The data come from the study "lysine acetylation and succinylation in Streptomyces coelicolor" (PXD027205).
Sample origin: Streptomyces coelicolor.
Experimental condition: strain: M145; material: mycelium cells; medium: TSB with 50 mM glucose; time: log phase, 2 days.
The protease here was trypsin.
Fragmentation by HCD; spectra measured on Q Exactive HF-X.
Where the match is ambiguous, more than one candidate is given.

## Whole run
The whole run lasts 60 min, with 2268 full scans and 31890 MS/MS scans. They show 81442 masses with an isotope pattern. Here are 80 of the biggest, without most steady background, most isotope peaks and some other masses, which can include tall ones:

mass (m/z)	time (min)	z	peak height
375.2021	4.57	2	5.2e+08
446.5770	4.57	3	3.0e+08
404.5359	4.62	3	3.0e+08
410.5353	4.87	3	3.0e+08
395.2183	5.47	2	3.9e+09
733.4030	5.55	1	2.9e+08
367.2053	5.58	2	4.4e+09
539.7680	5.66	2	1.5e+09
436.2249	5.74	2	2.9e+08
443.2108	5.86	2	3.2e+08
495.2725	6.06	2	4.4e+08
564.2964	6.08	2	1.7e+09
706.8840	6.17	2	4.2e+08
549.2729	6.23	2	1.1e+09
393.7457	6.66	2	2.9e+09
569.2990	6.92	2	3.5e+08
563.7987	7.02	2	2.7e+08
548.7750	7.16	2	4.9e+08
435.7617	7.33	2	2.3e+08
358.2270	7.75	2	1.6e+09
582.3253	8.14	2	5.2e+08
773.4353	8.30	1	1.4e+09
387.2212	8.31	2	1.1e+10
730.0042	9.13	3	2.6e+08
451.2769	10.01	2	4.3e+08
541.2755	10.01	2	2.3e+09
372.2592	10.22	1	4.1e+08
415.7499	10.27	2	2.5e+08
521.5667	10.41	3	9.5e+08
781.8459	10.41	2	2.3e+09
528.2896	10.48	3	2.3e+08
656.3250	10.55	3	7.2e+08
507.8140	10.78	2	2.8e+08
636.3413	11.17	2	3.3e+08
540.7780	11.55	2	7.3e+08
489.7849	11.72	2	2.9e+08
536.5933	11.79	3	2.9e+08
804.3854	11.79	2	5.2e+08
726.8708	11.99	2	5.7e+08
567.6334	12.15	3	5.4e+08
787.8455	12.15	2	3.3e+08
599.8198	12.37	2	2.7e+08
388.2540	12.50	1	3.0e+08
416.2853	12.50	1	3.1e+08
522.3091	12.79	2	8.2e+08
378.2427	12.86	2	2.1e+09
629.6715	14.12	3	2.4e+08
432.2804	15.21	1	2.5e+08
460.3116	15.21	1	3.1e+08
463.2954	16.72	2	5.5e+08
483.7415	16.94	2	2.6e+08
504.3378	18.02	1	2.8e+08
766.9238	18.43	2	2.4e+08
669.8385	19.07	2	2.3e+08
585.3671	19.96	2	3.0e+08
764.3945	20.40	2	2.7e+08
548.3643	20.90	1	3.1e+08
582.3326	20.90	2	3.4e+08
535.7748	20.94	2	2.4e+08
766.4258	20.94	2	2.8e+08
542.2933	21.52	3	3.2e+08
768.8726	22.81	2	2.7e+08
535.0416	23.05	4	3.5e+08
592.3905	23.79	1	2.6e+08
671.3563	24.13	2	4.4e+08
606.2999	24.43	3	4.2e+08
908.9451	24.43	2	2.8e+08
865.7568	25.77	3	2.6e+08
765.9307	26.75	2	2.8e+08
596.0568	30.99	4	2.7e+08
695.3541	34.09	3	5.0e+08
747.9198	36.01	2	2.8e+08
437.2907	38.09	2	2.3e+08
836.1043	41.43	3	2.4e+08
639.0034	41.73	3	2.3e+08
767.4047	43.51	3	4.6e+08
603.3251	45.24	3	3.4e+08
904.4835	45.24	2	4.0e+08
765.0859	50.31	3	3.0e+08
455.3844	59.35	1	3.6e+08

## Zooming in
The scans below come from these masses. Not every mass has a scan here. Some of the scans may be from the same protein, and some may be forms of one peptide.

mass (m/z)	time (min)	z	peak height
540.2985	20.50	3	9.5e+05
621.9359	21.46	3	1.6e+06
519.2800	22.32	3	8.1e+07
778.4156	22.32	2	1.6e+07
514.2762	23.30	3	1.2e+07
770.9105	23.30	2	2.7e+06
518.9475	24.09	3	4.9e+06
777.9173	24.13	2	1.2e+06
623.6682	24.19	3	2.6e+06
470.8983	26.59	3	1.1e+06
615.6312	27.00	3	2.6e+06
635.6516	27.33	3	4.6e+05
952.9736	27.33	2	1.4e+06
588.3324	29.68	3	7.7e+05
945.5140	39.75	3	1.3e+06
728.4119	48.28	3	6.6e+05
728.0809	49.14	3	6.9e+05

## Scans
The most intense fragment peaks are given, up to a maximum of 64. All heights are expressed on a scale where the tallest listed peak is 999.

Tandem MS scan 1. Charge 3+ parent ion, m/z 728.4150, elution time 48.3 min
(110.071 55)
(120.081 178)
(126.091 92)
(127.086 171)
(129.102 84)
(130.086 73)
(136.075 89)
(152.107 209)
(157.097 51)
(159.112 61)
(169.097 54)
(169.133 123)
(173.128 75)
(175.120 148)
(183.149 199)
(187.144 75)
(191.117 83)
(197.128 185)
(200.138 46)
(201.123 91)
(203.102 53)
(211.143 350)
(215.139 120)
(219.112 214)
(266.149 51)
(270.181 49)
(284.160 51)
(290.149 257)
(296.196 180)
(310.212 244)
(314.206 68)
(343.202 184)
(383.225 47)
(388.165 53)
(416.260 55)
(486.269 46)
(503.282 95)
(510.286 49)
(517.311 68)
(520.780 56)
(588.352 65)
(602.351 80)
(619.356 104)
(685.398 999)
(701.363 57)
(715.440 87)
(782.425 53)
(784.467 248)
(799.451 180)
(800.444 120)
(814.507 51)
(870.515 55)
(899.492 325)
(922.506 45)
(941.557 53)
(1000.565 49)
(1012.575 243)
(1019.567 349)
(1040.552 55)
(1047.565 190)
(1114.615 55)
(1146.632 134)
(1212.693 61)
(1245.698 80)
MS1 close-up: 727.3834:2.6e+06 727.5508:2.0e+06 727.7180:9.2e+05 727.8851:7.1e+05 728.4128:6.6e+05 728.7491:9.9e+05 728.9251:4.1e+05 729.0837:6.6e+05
Sequence: ITVVC(cam)AGVK(ac)SILDVPATLQR via the M+1 peak
ID confidence: high, 99%
Protein: Pseudouridine-5'-phosphate glycosidase (psuG, Q93JJ0)
Fragment annotation: 175.120 -> y1; 416.260 -> y3; 517.311 -> y4; 588.352 -> y5; 685.398 -> y6; 343.202 -> y6 2+; 784.467 -> y7; 899.492 -> y8; 1012.575 -> y9; 1212.693 -> y11; 215.139 -> b2; 314.206 -> b3; 701.363 -> b7; 197.128 -> b2-H2O; 296.196 -> b3-H2O; 782.425 -> b8-H2O; 1040.552 -> b10-NH3; 520.780 -> b10-NH3 2+; 187.144 -> a2; 129.102 -> int(GV-CO); 157.097 -> int(GV); 169.097 -> int(PA); 173.128 -> int(TV-CO); 201.123 -> int(TV); 270.181 -> int(VK(ac)); 388.165 -> int(VC(cam)AG); 126.091 -> immonium K(ac)-NH3

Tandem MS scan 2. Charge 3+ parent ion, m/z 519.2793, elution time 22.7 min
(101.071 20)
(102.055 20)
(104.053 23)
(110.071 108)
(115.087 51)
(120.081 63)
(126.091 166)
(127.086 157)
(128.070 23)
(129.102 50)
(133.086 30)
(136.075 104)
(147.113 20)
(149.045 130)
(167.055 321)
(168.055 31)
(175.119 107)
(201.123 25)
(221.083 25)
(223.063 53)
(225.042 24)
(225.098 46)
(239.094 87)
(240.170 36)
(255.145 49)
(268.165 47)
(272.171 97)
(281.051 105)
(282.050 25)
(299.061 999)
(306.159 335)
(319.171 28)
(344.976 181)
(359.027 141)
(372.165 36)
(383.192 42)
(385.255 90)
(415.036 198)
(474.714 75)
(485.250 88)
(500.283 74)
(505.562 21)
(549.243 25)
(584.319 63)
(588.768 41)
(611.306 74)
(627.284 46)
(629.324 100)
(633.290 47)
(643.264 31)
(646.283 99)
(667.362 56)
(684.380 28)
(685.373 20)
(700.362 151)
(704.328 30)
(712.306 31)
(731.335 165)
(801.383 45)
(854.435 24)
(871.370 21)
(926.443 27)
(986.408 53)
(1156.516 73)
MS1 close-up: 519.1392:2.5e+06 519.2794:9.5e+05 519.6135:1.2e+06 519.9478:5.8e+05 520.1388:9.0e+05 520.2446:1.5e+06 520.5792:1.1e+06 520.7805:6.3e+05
Sequence: HSFLVTK(ac)AEDIPR via the M+1 peak
ID confidence: fairly high, 90%
Protein: Acetolactate synthase (ilvB, Q9Z567)
Fragment annotation: 175.119 -> y1; 272.171 -> y2; 385.255 -> y3; 500.283 -> y4; 629.324 -> y5; 700.362 -> y6; 225.098 -> b2; 372.165 -> b3; 485.250 -> b4; 584.319 -> b5; 685.373 -> b6; 255.145 -> y2-NH3; 306.159 -> y5-H2O 2+; 667.362 -> b6-H2O; 102.055 -> immonium E; 110.071 -> immonium H; 120.081 -> immonium F; 126.091 -> immonium K(ac)-NH3

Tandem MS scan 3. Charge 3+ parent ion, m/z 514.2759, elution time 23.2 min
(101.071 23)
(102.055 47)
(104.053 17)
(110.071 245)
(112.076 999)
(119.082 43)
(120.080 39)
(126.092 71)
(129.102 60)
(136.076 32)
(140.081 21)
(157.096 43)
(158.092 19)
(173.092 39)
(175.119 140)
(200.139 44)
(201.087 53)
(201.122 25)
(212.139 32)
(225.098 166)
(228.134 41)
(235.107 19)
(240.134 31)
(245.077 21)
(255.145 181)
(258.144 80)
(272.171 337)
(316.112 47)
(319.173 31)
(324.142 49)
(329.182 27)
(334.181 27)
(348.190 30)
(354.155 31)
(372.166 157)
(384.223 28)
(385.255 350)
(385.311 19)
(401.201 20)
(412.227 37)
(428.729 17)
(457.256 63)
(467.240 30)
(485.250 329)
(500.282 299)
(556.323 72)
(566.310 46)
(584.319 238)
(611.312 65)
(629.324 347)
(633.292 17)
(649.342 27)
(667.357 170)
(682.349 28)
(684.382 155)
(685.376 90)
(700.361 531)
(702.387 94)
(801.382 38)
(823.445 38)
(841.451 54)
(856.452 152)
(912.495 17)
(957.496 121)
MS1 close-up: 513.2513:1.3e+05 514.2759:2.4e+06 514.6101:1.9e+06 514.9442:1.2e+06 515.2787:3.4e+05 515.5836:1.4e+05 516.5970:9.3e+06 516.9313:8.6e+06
Sequence: HSFLVTK(fo)AEDIPR
ID confidence: fairly high, 90%
Protein: Acetolactate synthase (ilvB, Q9Z567)
Fragment annotation: 175.119 -> y1; 272.171 -> y2; 385.255 -> y3; 500.282 -> y4; 629.324 -> y5; 700.361 -> y6; 856.452 -> y7; 428.729 -> y7 2+; 957.496 -> y8; 225.098 -> b2; 372.166 -> b3; 485.250 -> b4; 584.319 -> b5; 841.451 -> b7; 912.495 -> b8; 158.092 -> y1-NH3; 255.145 -> y2-NH3; 611.312 -> y5-H2O; 682.349 -> y6-H2O; 354.155 -> b3-H2O; 467.240 -> b4-H2O; 566.310 -> b5-H2O; 667.357 -> b6-H2O; 334.181 -> b6-H2O 2+; 823.445 -> b7-H2O; 412.227 -> b7-H2O 2+; 457.256 -> a4; 556.323 -> a5; 173.092 -> int(AE-CO); 200.139 -> int(K(fo)A-CO); 201.087 -> int(AE); 201.122 -> int(VT); 228.134 -> int(K(fo)A); 235.107 -> int(SF); 240.134 -> int(TK(fo)-H2O); 245.077 -> int(ED); 258.144 -> int(TK(fo)); 316.112 -> int(AED); 329.182 -> int(TK(fo)A); 348.190 -> int(SFL); 102.055 -> immonium E; 110.071 -> immonium H; 120.080 -> immonium F

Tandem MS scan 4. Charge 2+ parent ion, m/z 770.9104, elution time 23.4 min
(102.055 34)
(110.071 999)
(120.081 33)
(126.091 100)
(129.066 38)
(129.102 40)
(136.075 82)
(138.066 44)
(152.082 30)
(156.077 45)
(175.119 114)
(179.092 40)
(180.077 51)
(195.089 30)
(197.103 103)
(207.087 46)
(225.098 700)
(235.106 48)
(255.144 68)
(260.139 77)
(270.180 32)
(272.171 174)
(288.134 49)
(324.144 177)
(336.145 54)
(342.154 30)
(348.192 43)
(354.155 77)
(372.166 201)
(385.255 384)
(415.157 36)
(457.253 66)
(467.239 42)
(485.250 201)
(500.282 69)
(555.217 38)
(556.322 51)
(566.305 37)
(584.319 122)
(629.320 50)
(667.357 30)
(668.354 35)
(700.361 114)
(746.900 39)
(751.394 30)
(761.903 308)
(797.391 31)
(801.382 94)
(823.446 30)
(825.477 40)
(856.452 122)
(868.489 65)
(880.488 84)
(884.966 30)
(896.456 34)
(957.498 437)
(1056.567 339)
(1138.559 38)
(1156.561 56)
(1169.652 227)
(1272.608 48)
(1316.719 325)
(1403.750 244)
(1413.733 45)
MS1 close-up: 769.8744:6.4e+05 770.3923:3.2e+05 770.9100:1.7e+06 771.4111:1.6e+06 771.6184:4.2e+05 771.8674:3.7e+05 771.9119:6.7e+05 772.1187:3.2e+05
The same neutral mass as scan 3, in a different charge state and at about the same time. The peaks in common include that scan's y1, y2, y3, y4, y5, y6, y7 and y8.
Sequence: HSFLVTK(fo)AEDIPR
ID confidence: fairly high, 90%
Protein: Acetolactate synthase (ilvB, Q9Z567)
Fragment annotation: 175.119 -> y1; 272.171 -> y2; 385.255 -> y3; 500.282 -> y4; 629.320 -> y5; 700.361 -> y6; 856.452 -> y7; 957.498 -> y8; 1056.567 -> y9; 1169.652 -> y10; 1316.719 -> y11; 1403.750 -> y12; 225.098 -> b2; 372.166 -> b3; 485.250 -> b4; 584.319 -> b5; 1156.561 -> b10; 255.144 -> y2-NH3; 207.087 -> b2-H2O; 354.155 -> b3-H2O; 467.239 -> b4-H2O; 566.305 -> b5-H2O; 667.357 -> b6-H2O; 823.446 -> b7-H2O; 1138.559 -> b10-H2O; 197.103 -> a2; 457.253 -> a4; 556.322 -> a5; 761.903 -> precursor-H2O 2+; 235.106 -> int(SF); 348.192 -> int(SFL); 102.055 -> immonium E; 110.071 -> immonium H; 120.081 -> immonium F

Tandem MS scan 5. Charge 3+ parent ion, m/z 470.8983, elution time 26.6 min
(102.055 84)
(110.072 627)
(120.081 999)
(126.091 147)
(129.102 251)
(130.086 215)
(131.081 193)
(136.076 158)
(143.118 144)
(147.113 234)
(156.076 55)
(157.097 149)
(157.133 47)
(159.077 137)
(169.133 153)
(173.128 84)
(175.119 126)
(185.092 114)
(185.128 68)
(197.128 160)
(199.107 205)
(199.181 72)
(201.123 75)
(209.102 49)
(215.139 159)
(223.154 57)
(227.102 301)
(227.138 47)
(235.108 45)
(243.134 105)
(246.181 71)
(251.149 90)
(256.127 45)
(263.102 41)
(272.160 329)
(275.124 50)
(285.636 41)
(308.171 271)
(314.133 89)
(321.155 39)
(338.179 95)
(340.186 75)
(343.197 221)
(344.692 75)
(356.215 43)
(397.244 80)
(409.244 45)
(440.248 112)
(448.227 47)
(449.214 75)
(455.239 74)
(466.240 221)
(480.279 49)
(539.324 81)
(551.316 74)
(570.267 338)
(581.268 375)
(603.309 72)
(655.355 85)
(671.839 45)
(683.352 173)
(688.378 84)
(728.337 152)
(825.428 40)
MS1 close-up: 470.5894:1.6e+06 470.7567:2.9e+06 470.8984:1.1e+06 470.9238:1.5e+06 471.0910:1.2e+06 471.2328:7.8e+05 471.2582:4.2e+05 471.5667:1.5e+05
Sequence: K(ac)HFDIFDQYR
ID confidence: high, 99%
Protein: Glycosyl transferase (SCO2589, Q9RDJ7)
Fragment annotation: 175.119 -> y1; 338.179 -> y2; 466.240 -> y3; 581.268 -> y4; 728.337 -> y5; 308.171 -> b2; 455.239 -> b3; 570.267 -> b4; 285.636 -> b4 2+; 683.352 -> b5; 321.155 -> y2-NH3; 448.227 -> y3-H2O; 449.214 -> y3-NH3; 143.118 -> a1; 655.355 -> a5; 235.108 -> int(FD-CO); 263.102 -> int(FD); 110.072 -> immonium H; 120.081 -> immonium F; 126.091 -> immonium K(ac)-NH3; 136.076 -> immonium Y

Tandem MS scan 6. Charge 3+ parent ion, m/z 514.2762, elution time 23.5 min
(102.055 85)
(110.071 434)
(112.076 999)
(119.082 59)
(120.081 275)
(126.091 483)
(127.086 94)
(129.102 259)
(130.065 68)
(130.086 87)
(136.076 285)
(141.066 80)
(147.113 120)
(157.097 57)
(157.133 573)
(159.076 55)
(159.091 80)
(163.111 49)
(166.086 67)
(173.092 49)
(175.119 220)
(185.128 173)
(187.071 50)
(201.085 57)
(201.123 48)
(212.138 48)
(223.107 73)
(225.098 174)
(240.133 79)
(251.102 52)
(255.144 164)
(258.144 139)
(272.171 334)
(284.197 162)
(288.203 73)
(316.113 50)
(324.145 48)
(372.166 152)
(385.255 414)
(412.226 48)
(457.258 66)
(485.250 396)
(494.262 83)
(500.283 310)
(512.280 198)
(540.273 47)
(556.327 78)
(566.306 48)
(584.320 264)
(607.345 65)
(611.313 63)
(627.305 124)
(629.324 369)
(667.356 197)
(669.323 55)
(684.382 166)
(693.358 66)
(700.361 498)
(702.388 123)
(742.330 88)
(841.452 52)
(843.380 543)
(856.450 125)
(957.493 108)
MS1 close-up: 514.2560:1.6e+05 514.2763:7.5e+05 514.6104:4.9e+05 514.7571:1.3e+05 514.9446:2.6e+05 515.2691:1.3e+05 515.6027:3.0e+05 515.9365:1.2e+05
The same neutral mass as scan 4, in a different charge state and at about the same time. Shared peaks include scan 4's y1, y2, y3, y4, y5, y6, y7 and y8.
Sequence: HSFLVTK(fo)AEDIPR
ID confidence: fairly high, 90%
Protein: Acetolactate synthase (ilvB, Q9Z567)
Fragment annotation: 175.119 -> y1; 272.171 -> y2; 385.255 -> y3; 500.283 -> y4; 629.324 -> y5; 700.361 -> y6; 856.450 -> y7; 957.493 -> y8; 225.098 -> b2; 372.166 -> b3; 485.250 -> b4; 584.320 -> b5; 841.452 -> b7; 255.144 -> y2-NH3; 611.313 -> y5-H2O; 566.306 -> b5-H2O; 667.356 -> b6-H2O; 412.226 -> b7-H2O 2+; 457.258 -> a4; 556.327 -> a5; 173.092 -> int(AE-CO); 201.085 -> int(AE); 201.123 -> int(VT); 240.133 -> int(TK(fo)-H2O); 258.144 -> int(TK(fo)); 316.113 -> int(AED); 102.055 -> immonium E; 110.071 -> immonium H; 120.081 -> immonium F

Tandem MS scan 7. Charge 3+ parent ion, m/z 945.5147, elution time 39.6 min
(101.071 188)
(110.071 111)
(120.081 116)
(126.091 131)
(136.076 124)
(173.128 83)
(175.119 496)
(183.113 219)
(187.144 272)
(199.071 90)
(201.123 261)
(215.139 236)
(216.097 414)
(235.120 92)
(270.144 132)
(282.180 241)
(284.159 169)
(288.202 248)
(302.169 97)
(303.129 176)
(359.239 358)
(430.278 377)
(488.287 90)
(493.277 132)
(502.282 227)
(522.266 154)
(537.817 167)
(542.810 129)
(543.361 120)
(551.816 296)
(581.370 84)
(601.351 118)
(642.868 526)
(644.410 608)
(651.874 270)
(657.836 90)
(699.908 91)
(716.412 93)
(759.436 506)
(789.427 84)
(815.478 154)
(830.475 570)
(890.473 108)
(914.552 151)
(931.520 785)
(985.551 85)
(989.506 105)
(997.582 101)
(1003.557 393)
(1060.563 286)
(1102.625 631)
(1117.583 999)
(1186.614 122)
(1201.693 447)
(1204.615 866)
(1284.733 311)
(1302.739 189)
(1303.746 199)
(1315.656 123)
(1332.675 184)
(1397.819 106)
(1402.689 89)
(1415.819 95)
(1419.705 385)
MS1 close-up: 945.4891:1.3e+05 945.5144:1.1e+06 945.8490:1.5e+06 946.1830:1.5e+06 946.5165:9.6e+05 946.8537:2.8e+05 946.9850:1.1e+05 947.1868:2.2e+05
Sequence: unidentified

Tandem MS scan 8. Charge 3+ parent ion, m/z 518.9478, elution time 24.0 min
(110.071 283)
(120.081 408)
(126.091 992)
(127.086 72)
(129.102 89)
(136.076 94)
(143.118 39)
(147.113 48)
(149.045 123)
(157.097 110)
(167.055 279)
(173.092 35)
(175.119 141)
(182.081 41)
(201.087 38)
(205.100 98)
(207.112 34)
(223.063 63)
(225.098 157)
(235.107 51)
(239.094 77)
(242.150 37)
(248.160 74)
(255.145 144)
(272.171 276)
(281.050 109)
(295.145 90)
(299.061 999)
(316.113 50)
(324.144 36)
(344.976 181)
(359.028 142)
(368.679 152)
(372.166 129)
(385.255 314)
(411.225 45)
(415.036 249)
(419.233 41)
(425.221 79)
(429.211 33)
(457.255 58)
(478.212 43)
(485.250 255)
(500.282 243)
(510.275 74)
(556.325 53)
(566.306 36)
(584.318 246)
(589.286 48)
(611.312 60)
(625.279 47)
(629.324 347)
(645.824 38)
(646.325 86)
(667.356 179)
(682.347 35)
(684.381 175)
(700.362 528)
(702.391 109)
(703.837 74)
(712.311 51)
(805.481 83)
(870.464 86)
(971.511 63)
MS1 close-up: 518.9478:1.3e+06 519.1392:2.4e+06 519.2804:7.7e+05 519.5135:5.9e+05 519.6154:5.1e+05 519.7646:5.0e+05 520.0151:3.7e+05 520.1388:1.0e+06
Relative to scan 6, the neutral mass is about 14.01 Da heavier. Recurring here: scan 6's b4, b5, y1, y2, y3, y4, y5 and y6. Shifted by that mass: that scan's y7 to 870.464, y8 to 971.511.
Sequence: HSFLVTK(ac)AEDIPR
ID confidence: high, 99%
Protein: Acetolactate synthase (ilvB, Q9Z567)
Fragment annotation: 175.119 -> y1; 272.171 -> y2; 385.255 -> y3; 500.282 -> y4; 629.324 -> y5; 700.362 -> y6; 870.464 -> y7; 971.511 -> y8; 225.098 -> b2; 372.166 -> b3; 485.250 -> b4; 584.318 -> b5; 255.145 -> y2-NH3; 611.312 -> y5-H2O; 682.347 -> y6-H2O; 566.306 -> b5-H2O; 667.356 -> b6-H2O; 419.233 -> b7-H2O 2+; 457.255 -> a4; 556.325 -> a5; 173.092 -> int(AE-CO); 201.087 -> int(AE); 207.112 -> int(SF-CO); 235.107 -> int(SF); 242.150 -> int(K(ac)A); 316.113 -> int(AED); 110.071 -> immonium H; 120.081 -> immonium F; 126.091 -> immonium K(ac)-NH3; 143.118 -> immonium K(ac)

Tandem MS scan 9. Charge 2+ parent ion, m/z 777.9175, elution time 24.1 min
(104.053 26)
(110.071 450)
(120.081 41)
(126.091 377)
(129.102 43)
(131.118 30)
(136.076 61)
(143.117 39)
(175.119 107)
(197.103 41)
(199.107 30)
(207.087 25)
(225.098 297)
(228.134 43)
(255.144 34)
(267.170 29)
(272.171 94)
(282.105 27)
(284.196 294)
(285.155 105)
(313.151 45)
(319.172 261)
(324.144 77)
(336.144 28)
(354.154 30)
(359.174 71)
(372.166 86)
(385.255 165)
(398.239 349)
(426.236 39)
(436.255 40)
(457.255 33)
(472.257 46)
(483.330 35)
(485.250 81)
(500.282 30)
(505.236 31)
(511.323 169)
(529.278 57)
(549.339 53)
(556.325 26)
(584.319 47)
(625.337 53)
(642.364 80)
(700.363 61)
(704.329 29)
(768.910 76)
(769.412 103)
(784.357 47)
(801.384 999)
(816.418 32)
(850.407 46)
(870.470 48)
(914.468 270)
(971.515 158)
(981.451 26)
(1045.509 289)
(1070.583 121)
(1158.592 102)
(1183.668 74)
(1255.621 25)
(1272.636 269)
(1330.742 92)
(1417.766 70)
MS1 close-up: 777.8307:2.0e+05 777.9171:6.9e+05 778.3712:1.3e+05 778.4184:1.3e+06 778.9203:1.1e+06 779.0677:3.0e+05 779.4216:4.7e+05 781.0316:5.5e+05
Same neutral mass as scan 8, at another charge and at about the same time. Shared peaks include scan 8's b5, y1, y2, y3, y4, y6, y7 and y8.
Sequence: HSFLVTK(ac)AEDIPR
ID confidence: high, 99%
Protein: Acetolactate synthase (ilvB, Q9Z567)
Fragment annotation: 175.119 -> y1; 272.171 -> y2; 385.255 -> y3; 500.282 -> y4; 700.363 -> y6; 870.470 -> y7; 971.515 -> y8; 1070.583 -> y9; 1183.668 -> y10; 1330.742 -> y11; 1417.766 -> y12; 225.098 -> b2; 372.166 -> b3; 485.250 -> b4; 584.319 -> b5; 255.144 -> y2-NH3; 207.087 -> b2-H2O; 354.154 -> b3-H2O; 197.103 -> a2; 457.255 -> a4; 556.325 -> a5; 768.910 -> precursor-H2O 2+; 110.071 -> immonium H; 120.081 -> immonium F; 126.091 -> immonium K(ac)-NH3; 143.117 -> immonium K(ac); 769.412 -> precursor-H2O 2+ isotope

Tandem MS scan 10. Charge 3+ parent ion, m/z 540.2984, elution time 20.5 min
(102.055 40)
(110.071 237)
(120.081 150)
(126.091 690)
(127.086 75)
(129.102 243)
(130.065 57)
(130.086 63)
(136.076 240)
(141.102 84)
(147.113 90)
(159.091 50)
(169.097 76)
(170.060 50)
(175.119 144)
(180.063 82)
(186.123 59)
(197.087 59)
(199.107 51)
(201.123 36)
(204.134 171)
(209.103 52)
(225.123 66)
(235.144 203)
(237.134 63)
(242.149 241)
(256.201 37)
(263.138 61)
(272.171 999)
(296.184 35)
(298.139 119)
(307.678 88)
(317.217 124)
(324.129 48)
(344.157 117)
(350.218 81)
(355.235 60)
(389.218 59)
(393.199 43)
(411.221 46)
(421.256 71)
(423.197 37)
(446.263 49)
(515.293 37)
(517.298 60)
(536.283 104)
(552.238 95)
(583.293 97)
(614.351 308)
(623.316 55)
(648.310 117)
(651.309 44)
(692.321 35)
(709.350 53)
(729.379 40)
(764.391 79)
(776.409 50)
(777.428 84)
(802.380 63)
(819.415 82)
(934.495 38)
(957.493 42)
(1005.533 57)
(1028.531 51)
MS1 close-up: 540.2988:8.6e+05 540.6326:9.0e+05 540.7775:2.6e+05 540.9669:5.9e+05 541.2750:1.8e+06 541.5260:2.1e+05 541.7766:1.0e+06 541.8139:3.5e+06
Sequence: AK(ac)IVHADIDPAEIGK
ID confidence: high, 99%
Protein: Acetolactate synthase (ilvB, Q9Z567)
Fragment annotation: 147.113 -> y1; 204.134 -> y2; 317.217 -> y3; 446.263 -> y4; 517.298 -> y5; 614.351 -> y6; 307.678 -> y6 2+; 729.379 -> y7; 957.493 -> y9; 1028.531 -> y10; 583.293 -> y11 2+; 242.149 -> b2; 355.235 -> b3; 296.184 -> b5 2+; 777.428 -> b7; 389.218 -> b7 2+; 1005.533 -> b9; 129.102 -> y1-H2O; 130.086 -> y1-NH3; 186.123 -> y2-H2O; 225.123 -> b2-NH3; 298.139 -> int(PAE); 324.129 -> int(HAD); 350.218 -> int(IVH); 411.221 -> int(PAEI); 421.256 -> int(IVHA); 423.197 -> int(VHAD); 102.055 -> immonium E; 110.071 -> immonium H; 126.091 -> immonium K(ac)-NH3

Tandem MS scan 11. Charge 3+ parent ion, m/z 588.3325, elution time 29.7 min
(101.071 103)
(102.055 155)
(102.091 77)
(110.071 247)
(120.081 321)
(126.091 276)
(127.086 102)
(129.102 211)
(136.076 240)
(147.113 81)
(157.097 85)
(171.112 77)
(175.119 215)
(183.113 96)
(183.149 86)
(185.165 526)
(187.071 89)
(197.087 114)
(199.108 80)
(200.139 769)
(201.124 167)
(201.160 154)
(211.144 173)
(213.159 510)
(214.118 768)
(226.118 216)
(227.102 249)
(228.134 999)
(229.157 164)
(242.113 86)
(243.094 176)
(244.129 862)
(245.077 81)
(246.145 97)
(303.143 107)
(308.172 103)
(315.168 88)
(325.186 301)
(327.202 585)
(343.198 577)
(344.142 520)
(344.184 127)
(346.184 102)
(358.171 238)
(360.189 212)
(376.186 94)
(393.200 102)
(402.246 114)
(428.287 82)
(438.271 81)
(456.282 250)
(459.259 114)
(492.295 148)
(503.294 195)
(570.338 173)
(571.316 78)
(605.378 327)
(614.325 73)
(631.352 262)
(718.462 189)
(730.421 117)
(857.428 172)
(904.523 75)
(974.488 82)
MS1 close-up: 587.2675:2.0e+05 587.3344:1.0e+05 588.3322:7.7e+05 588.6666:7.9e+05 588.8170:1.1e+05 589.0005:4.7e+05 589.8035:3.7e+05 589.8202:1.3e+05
Sequence: HK(ac)ALLIADEVQTGLGR
ID confidence: fairly high, 90%
Protein: Probable aminotransferase (SCO6769, Q9X7W4)
Fragment annotation: 175.119 -> y1; 402.246 -> y4; 503.294 -> y5; 631.352 -> y6; 730.421 -> y7; 974.488 -> y9; 308.172 -> b2; 492.295 -> b4; 605.378 -> b5; 718.462 -> b6; 904.523 -> b8; 614.325 -> y6-NH3; 101.071 -> immonium Q; 102.055 -> immonium E; 110.071 -> immonium H; 126.091 -> immonium K(ac)-NH3

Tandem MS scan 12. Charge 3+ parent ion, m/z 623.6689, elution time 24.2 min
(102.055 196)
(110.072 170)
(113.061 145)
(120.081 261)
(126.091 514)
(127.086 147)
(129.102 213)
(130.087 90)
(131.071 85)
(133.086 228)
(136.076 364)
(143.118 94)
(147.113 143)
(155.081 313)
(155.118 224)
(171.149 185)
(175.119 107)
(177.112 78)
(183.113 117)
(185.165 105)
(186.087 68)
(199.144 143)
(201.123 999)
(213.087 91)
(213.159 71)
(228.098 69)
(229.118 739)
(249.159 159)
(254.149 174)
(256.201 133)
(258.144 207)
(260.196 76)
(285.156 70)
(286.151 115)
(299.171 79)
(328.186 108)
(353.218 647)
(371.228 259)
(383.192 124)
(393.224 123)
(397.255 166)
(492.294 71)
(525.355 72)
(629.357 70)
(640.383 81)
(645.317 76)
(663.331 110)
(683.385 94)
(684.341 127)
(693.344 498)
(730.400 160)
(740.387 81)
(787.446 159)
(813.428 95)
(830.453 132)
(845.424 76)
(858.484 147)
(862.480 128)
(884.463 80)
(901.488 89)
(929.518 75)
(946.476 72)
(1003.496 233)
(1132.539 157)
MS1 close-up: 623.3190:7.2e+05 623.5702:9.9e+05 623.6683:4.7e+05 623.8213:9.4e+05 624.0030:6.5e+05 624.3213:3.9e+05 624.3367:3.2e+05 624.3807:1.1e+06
Sequence: ISK(ac)IPGVEGTDTHVAFR
ID confidence: high, 99%
Protein: Transcriptional regulator (SCO2140, Q9X7Z9)
Fragment annotation: 175.119 -> y1; 393.224 -> y3; 492.294 -> y4; 629.357 -> y5; 730.400 -> y6; 845.424 -> y7; 946.476 -> y8; 1003.496 -> y9; 1132.539 -> y10; 693.344 -> y13 2+; 201.123 -> b2; 371.228 -> b3; 684.341 -> y13-H2O 2+; 183.113 -> b2-H2O; 353.218 -> b3-H2O; 177.112 -> b3-H2O 2+; 254.149 -> int(PGV); 383.192 -> int(PGVE); 102.055 -> immonium E; 110.072 -> immonium H; 120.081 -> immonium F; 126.091 -> immonium K(ac)-NH3; 143.118 -> immonium K(ac)

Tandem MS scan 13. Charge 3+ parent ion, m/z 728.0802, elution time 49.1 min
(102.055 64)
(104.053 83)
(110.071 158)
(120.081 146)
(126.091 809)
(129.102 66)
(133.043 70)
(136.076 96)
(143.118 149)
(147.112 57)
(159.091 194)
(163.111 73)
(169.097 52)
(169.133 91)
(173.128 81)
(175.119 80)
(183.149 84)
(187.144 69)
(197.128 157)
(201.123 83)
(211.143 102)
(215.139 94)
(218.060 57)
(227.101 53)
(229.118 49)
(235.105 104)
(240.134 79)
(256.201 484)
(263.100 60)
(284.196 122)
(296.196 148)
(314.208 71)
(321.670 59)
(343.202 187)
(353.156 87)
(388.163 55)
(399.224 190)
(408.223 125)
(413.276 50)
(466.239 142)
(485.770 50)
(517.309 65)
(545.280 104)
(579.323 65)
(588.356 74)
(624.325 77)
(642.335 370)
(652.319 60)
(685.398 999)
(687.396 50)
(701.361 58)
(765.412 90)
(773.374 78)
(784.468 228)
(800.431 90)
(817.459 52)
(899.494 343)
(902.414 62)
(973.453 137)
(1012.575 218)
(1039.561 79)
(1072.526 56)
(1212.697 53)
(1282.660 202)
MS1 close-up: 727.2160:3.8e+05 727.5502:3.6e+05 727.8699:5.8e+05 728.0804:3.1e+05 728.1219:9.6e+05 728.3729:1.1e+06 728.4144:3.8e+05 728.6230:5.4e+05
Sequence: ITVVC(cam)AGVK(ac)SILDVPATLQR
ID confidence: high, 99%
Protein: Pseudouridine-5'-phosphate glycosidase (psuG, Q93JJ0)
Fragment annotation: 175.119 -> y1; 517.309 -> y4; 685.398 -> y6; 343.202 -> y6 2+; 784.468 -> y7; 899.494 -> y8; 1012.575 -> y9; 1212.697 -> y11; 215.139 -> b2; 314.208 -> b3; 413.276 -> b4; 701.361 -> b7; 800.431 -> b8; 485.770 -> b9 2+; 197.128 -> b2-H2O; 296.196 -> b3-H2O; 1039.561 -> b10-H2O; 187.144 -> a2; 388.163 -> int(VC(cam)AG); 126.091 -> immonium K(ac)-NH3; 133.043 -> immonium C(cam); 143.118 -> immonium K(ac)

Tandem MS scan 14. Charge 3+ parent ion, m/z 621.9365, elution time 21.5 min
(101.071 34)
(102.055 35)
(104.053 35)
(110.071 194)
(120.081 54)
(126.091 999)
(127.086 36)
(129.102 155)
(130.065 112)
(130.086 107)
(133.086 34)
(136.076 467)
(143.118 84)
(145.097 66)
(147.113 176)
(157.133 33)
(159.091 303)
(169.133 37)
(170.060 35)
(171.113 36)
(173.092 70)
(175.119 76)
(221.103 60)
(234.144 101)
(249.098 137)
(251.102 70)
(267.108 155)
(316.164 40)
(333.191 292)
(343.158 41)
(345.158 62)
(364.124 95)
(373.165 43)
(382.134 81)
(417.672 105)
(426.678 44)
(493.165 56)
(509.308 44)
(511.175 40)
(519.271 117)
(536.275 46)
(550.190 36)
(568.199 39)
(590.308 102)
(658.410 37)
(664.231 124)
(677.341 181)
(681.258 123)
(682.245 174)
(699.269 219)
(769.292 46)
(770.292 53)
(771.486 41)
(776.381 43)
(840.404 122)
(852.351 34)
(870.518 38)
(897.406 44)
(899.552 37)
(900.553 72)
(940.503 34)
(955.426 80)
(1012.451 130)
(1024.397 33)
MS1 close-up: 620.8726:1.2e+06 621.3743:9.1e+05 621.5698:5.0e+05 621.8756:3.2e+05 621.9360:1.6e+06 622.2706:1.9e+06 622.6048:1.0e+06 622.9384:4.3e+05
Sequence: EHDEGNK(ac)GDYSAWWK
ID confidence: high, 99%
Protein: Acetolactate synthase (ilvB, Q9Z567)
Fragment annotation: 147.113 -> y1; 333.191 -> y2; 519.271 -> y3; 590.308 -> y4; 677.341 -> y5; 840.404 -> y6; 955.426 -> y7; 1012.451 -> y8; 267.108 -> b2; 382.134 -> b3; 511.175 -> b4; 568.199 -> b5; 682.245 -> b6; 852.351 -> b7; 426.678 -> b7 2+; 1024.397 -> b9; 129.102 -> y1-H2O; 130.086 -> y1-NH3; 316.164 -> y2-NH3; 249.098 -> b2-H2O; 364.124 -> b3-H2O; 493.165 -> b4-H2O; 550.190 -> b5-H2O; 664.231 -> b6-H2O; 417.672 -> b7-H2O 2+; 102.055 -> a1; 251.102 -> int(YS); 343.158 -> int(K(ac)GD); 345.158 -> int(SAW); 373.165 -> int(WW); 110.071 -> immonium H; 126.091 -> immonium K(ac)-NH3; 136.076 -> immonium Y; 143.118 -> immonium K(ac); 159.091 -> immonium W

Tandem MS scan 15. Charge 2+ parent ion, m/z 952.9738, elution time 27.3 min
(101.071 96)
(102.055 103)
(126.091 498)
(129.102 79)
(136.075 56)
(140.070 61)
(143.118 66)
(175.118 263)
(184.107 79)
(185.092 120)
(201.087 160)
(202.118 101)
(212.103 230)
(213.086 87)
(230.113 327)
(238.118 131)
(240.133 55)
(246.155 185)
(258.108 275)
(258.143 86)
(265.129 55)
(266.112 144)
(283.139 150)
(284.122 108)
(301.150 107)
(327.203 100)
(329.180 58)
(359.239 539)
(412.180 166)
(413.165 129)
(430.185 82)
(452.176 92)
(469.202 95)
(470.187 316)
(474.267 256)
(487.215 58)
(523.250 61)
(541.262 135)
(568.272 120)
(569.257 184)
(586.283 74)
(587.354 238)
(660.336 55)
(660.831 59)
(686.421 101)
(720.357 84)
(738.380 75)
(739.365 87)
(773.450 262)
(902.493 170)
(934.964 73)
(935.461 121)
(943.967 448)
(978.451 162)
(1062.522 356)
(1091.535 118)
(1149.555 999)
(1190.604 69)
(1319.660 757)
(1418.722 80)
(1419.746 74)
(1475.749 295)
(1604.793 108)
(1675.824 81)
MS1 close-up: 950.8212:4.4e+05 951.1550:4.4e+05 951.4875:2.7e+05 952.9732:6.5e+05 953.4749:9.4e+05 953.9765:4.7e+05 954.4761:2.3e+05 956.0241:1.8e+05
Sequence: QTAEGVK(ac)SC(cam)ESVLDLAR
ID confidence: high, 99%
Protein: Glycerol-3-phosphate dehydrogenase [NAD(P)+] (gpsA, Q9ZBS0)
Fragment annotation: 175.118 -> y1; 246.155 -> y2; 359.239 -> y3; 474.267 -> y4; 587.354 -> y5; 686.421 -> y6; 773.450 -> y7; 902.493 -> y8; 1062.522 -> y9; 1149.555 -> y10; 1319.660 -> y11; 660.336 -> y11 2+; 1418.722 -> y12; 1475.749 -> y13; 738.380 -> y13 2+; 1604.793 -> y14; 1675.824 -> y15; 230.113 -> b2; 301.150 -> b3; 487.215 -> b5; 586.283 -> b6; 523.250 -> y9-NH3 2+; 212.103 -> b2-H2O; 213.086 -> b2-NH3; 283.139 -> b3-H2O; 284.122 -> b3-NH3; 412.180 -> b4-H2O; 413.165 -> b4-NH3; 469.202 -> b5-H2O; 470.187 -> b5-NH3; 568.272 -> b6-H2O; 569.257 -> b6-NH3; 739.365 -> b7-NH3; 101.071 -> a1; 202.118 -> a2; 943.967 -> precursor-H2O 2+; 201.087 -> int(AE); 240.133 -> int(K(ac)S-H2O); 258.108 -> int(AEG); 258.143 -> int(K(ac)S); 327.203 -> int(GVK(ac)); 102.055 -> immonium E; 126.091 -> immonium K(ac)-NH3; 143.118 -> immonium K(ac); 660.831 -> y11 2+ isotope

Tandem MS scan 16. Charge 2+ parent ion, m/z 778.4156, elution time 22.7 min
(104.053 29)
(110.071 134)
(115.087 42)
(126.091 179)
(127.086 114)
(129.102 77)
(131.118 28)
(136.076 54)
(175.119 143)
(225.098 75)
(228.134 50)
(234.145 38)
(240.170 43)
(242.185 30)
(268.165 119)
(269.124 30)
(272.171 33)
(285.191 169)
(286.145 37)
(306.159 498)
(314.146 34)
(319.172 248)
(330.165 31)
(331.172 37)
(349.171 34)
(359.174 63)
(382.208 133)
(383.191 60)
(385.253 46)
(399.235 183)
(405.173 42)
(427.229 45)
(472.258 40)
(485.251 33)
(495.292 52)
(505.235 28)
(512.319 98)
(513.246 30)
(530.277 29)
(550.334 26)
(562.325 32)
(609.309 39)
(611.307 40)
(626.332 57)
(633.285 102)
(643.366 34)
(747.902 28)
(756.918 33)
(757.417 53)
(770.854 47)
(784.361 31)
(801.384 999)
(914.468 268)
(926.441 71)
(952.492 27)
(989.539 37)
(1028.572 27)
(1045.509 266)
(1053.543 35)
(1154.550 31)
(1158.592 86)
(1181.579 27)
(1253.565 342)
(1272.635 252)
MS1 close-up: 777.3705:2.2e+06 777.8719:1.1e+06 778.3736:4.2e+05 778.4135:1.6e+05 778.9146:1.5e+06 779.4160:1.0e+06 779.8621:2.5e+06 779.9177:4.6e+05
Sequence: no reliable match

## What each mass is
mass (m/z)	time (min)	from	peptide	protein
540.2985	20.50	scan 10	AK(ac)IVHADIDPAEIGK	ilvB
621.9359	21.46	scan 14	EHDEGNK(ac)GDYSAWWK	ilvB
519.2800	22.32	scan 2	HSFLVTK(ac)AEDIPR via the M+1 peak	ilvB
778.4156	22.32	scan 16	no label	-
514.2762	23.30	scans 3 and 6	HSFLVTK(fo)AEDIPR	ilvB
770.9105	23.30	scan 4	HSFLVTK(fo)AEDIPR	ilvB
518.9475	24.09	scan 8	HSFLVTK(ac)AEDIPR	ilvB
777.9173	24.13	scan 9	HSFLVTK(ac)AEDIPR	ilvB
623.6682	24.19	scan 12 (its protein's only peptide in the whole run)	ISK(ac)IPGVEGTDTHVAFR	Transcriptional regulator (Q9X7Z9) (rests on one peptide)
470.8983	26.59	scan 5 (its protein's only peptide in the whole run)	K(ac)HFDIFDQYR	Glycosyl transferase (Q9RDJ7) (rests on one peptide)
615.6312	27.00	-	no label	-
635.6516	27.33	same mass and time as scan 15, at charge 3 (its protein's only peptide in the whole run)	QTAEGVK(ac)SC(cam)ESVLDLAR	gpsA (rests on one peptide)
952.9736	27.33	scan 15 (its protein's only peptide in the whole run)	QTAEGVK(ac)SC(cam)ESVLDLAR	gpsA (rests on one peptide)
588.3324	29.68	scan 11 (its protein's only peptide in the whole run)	HK(ac)ALLIADEVQTGLGR	Probable aminotransferase (Q9X7W4) (rests on one peptide)
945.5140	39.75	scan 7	no label	-
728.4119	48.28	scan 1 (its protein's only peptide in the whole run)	ITVVC(cam)AGVK(ac)SILDVPATLQR via the M+1 peak	psuG (rests on one peptide)
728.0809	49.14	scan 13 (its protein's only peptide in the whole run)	ITVVC(cam)AGVK(ac)SILDVPATLQR	psuG (rests on one peptide)

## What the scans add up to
- Scans 2, 3, 4, 6, 8, 9, 10 and 14: 3 peptides of Acetolactate synthase (ilvB, Q9Z567). These scans cover residues 149-161, 317-331 and 357-371 of its 613 residues.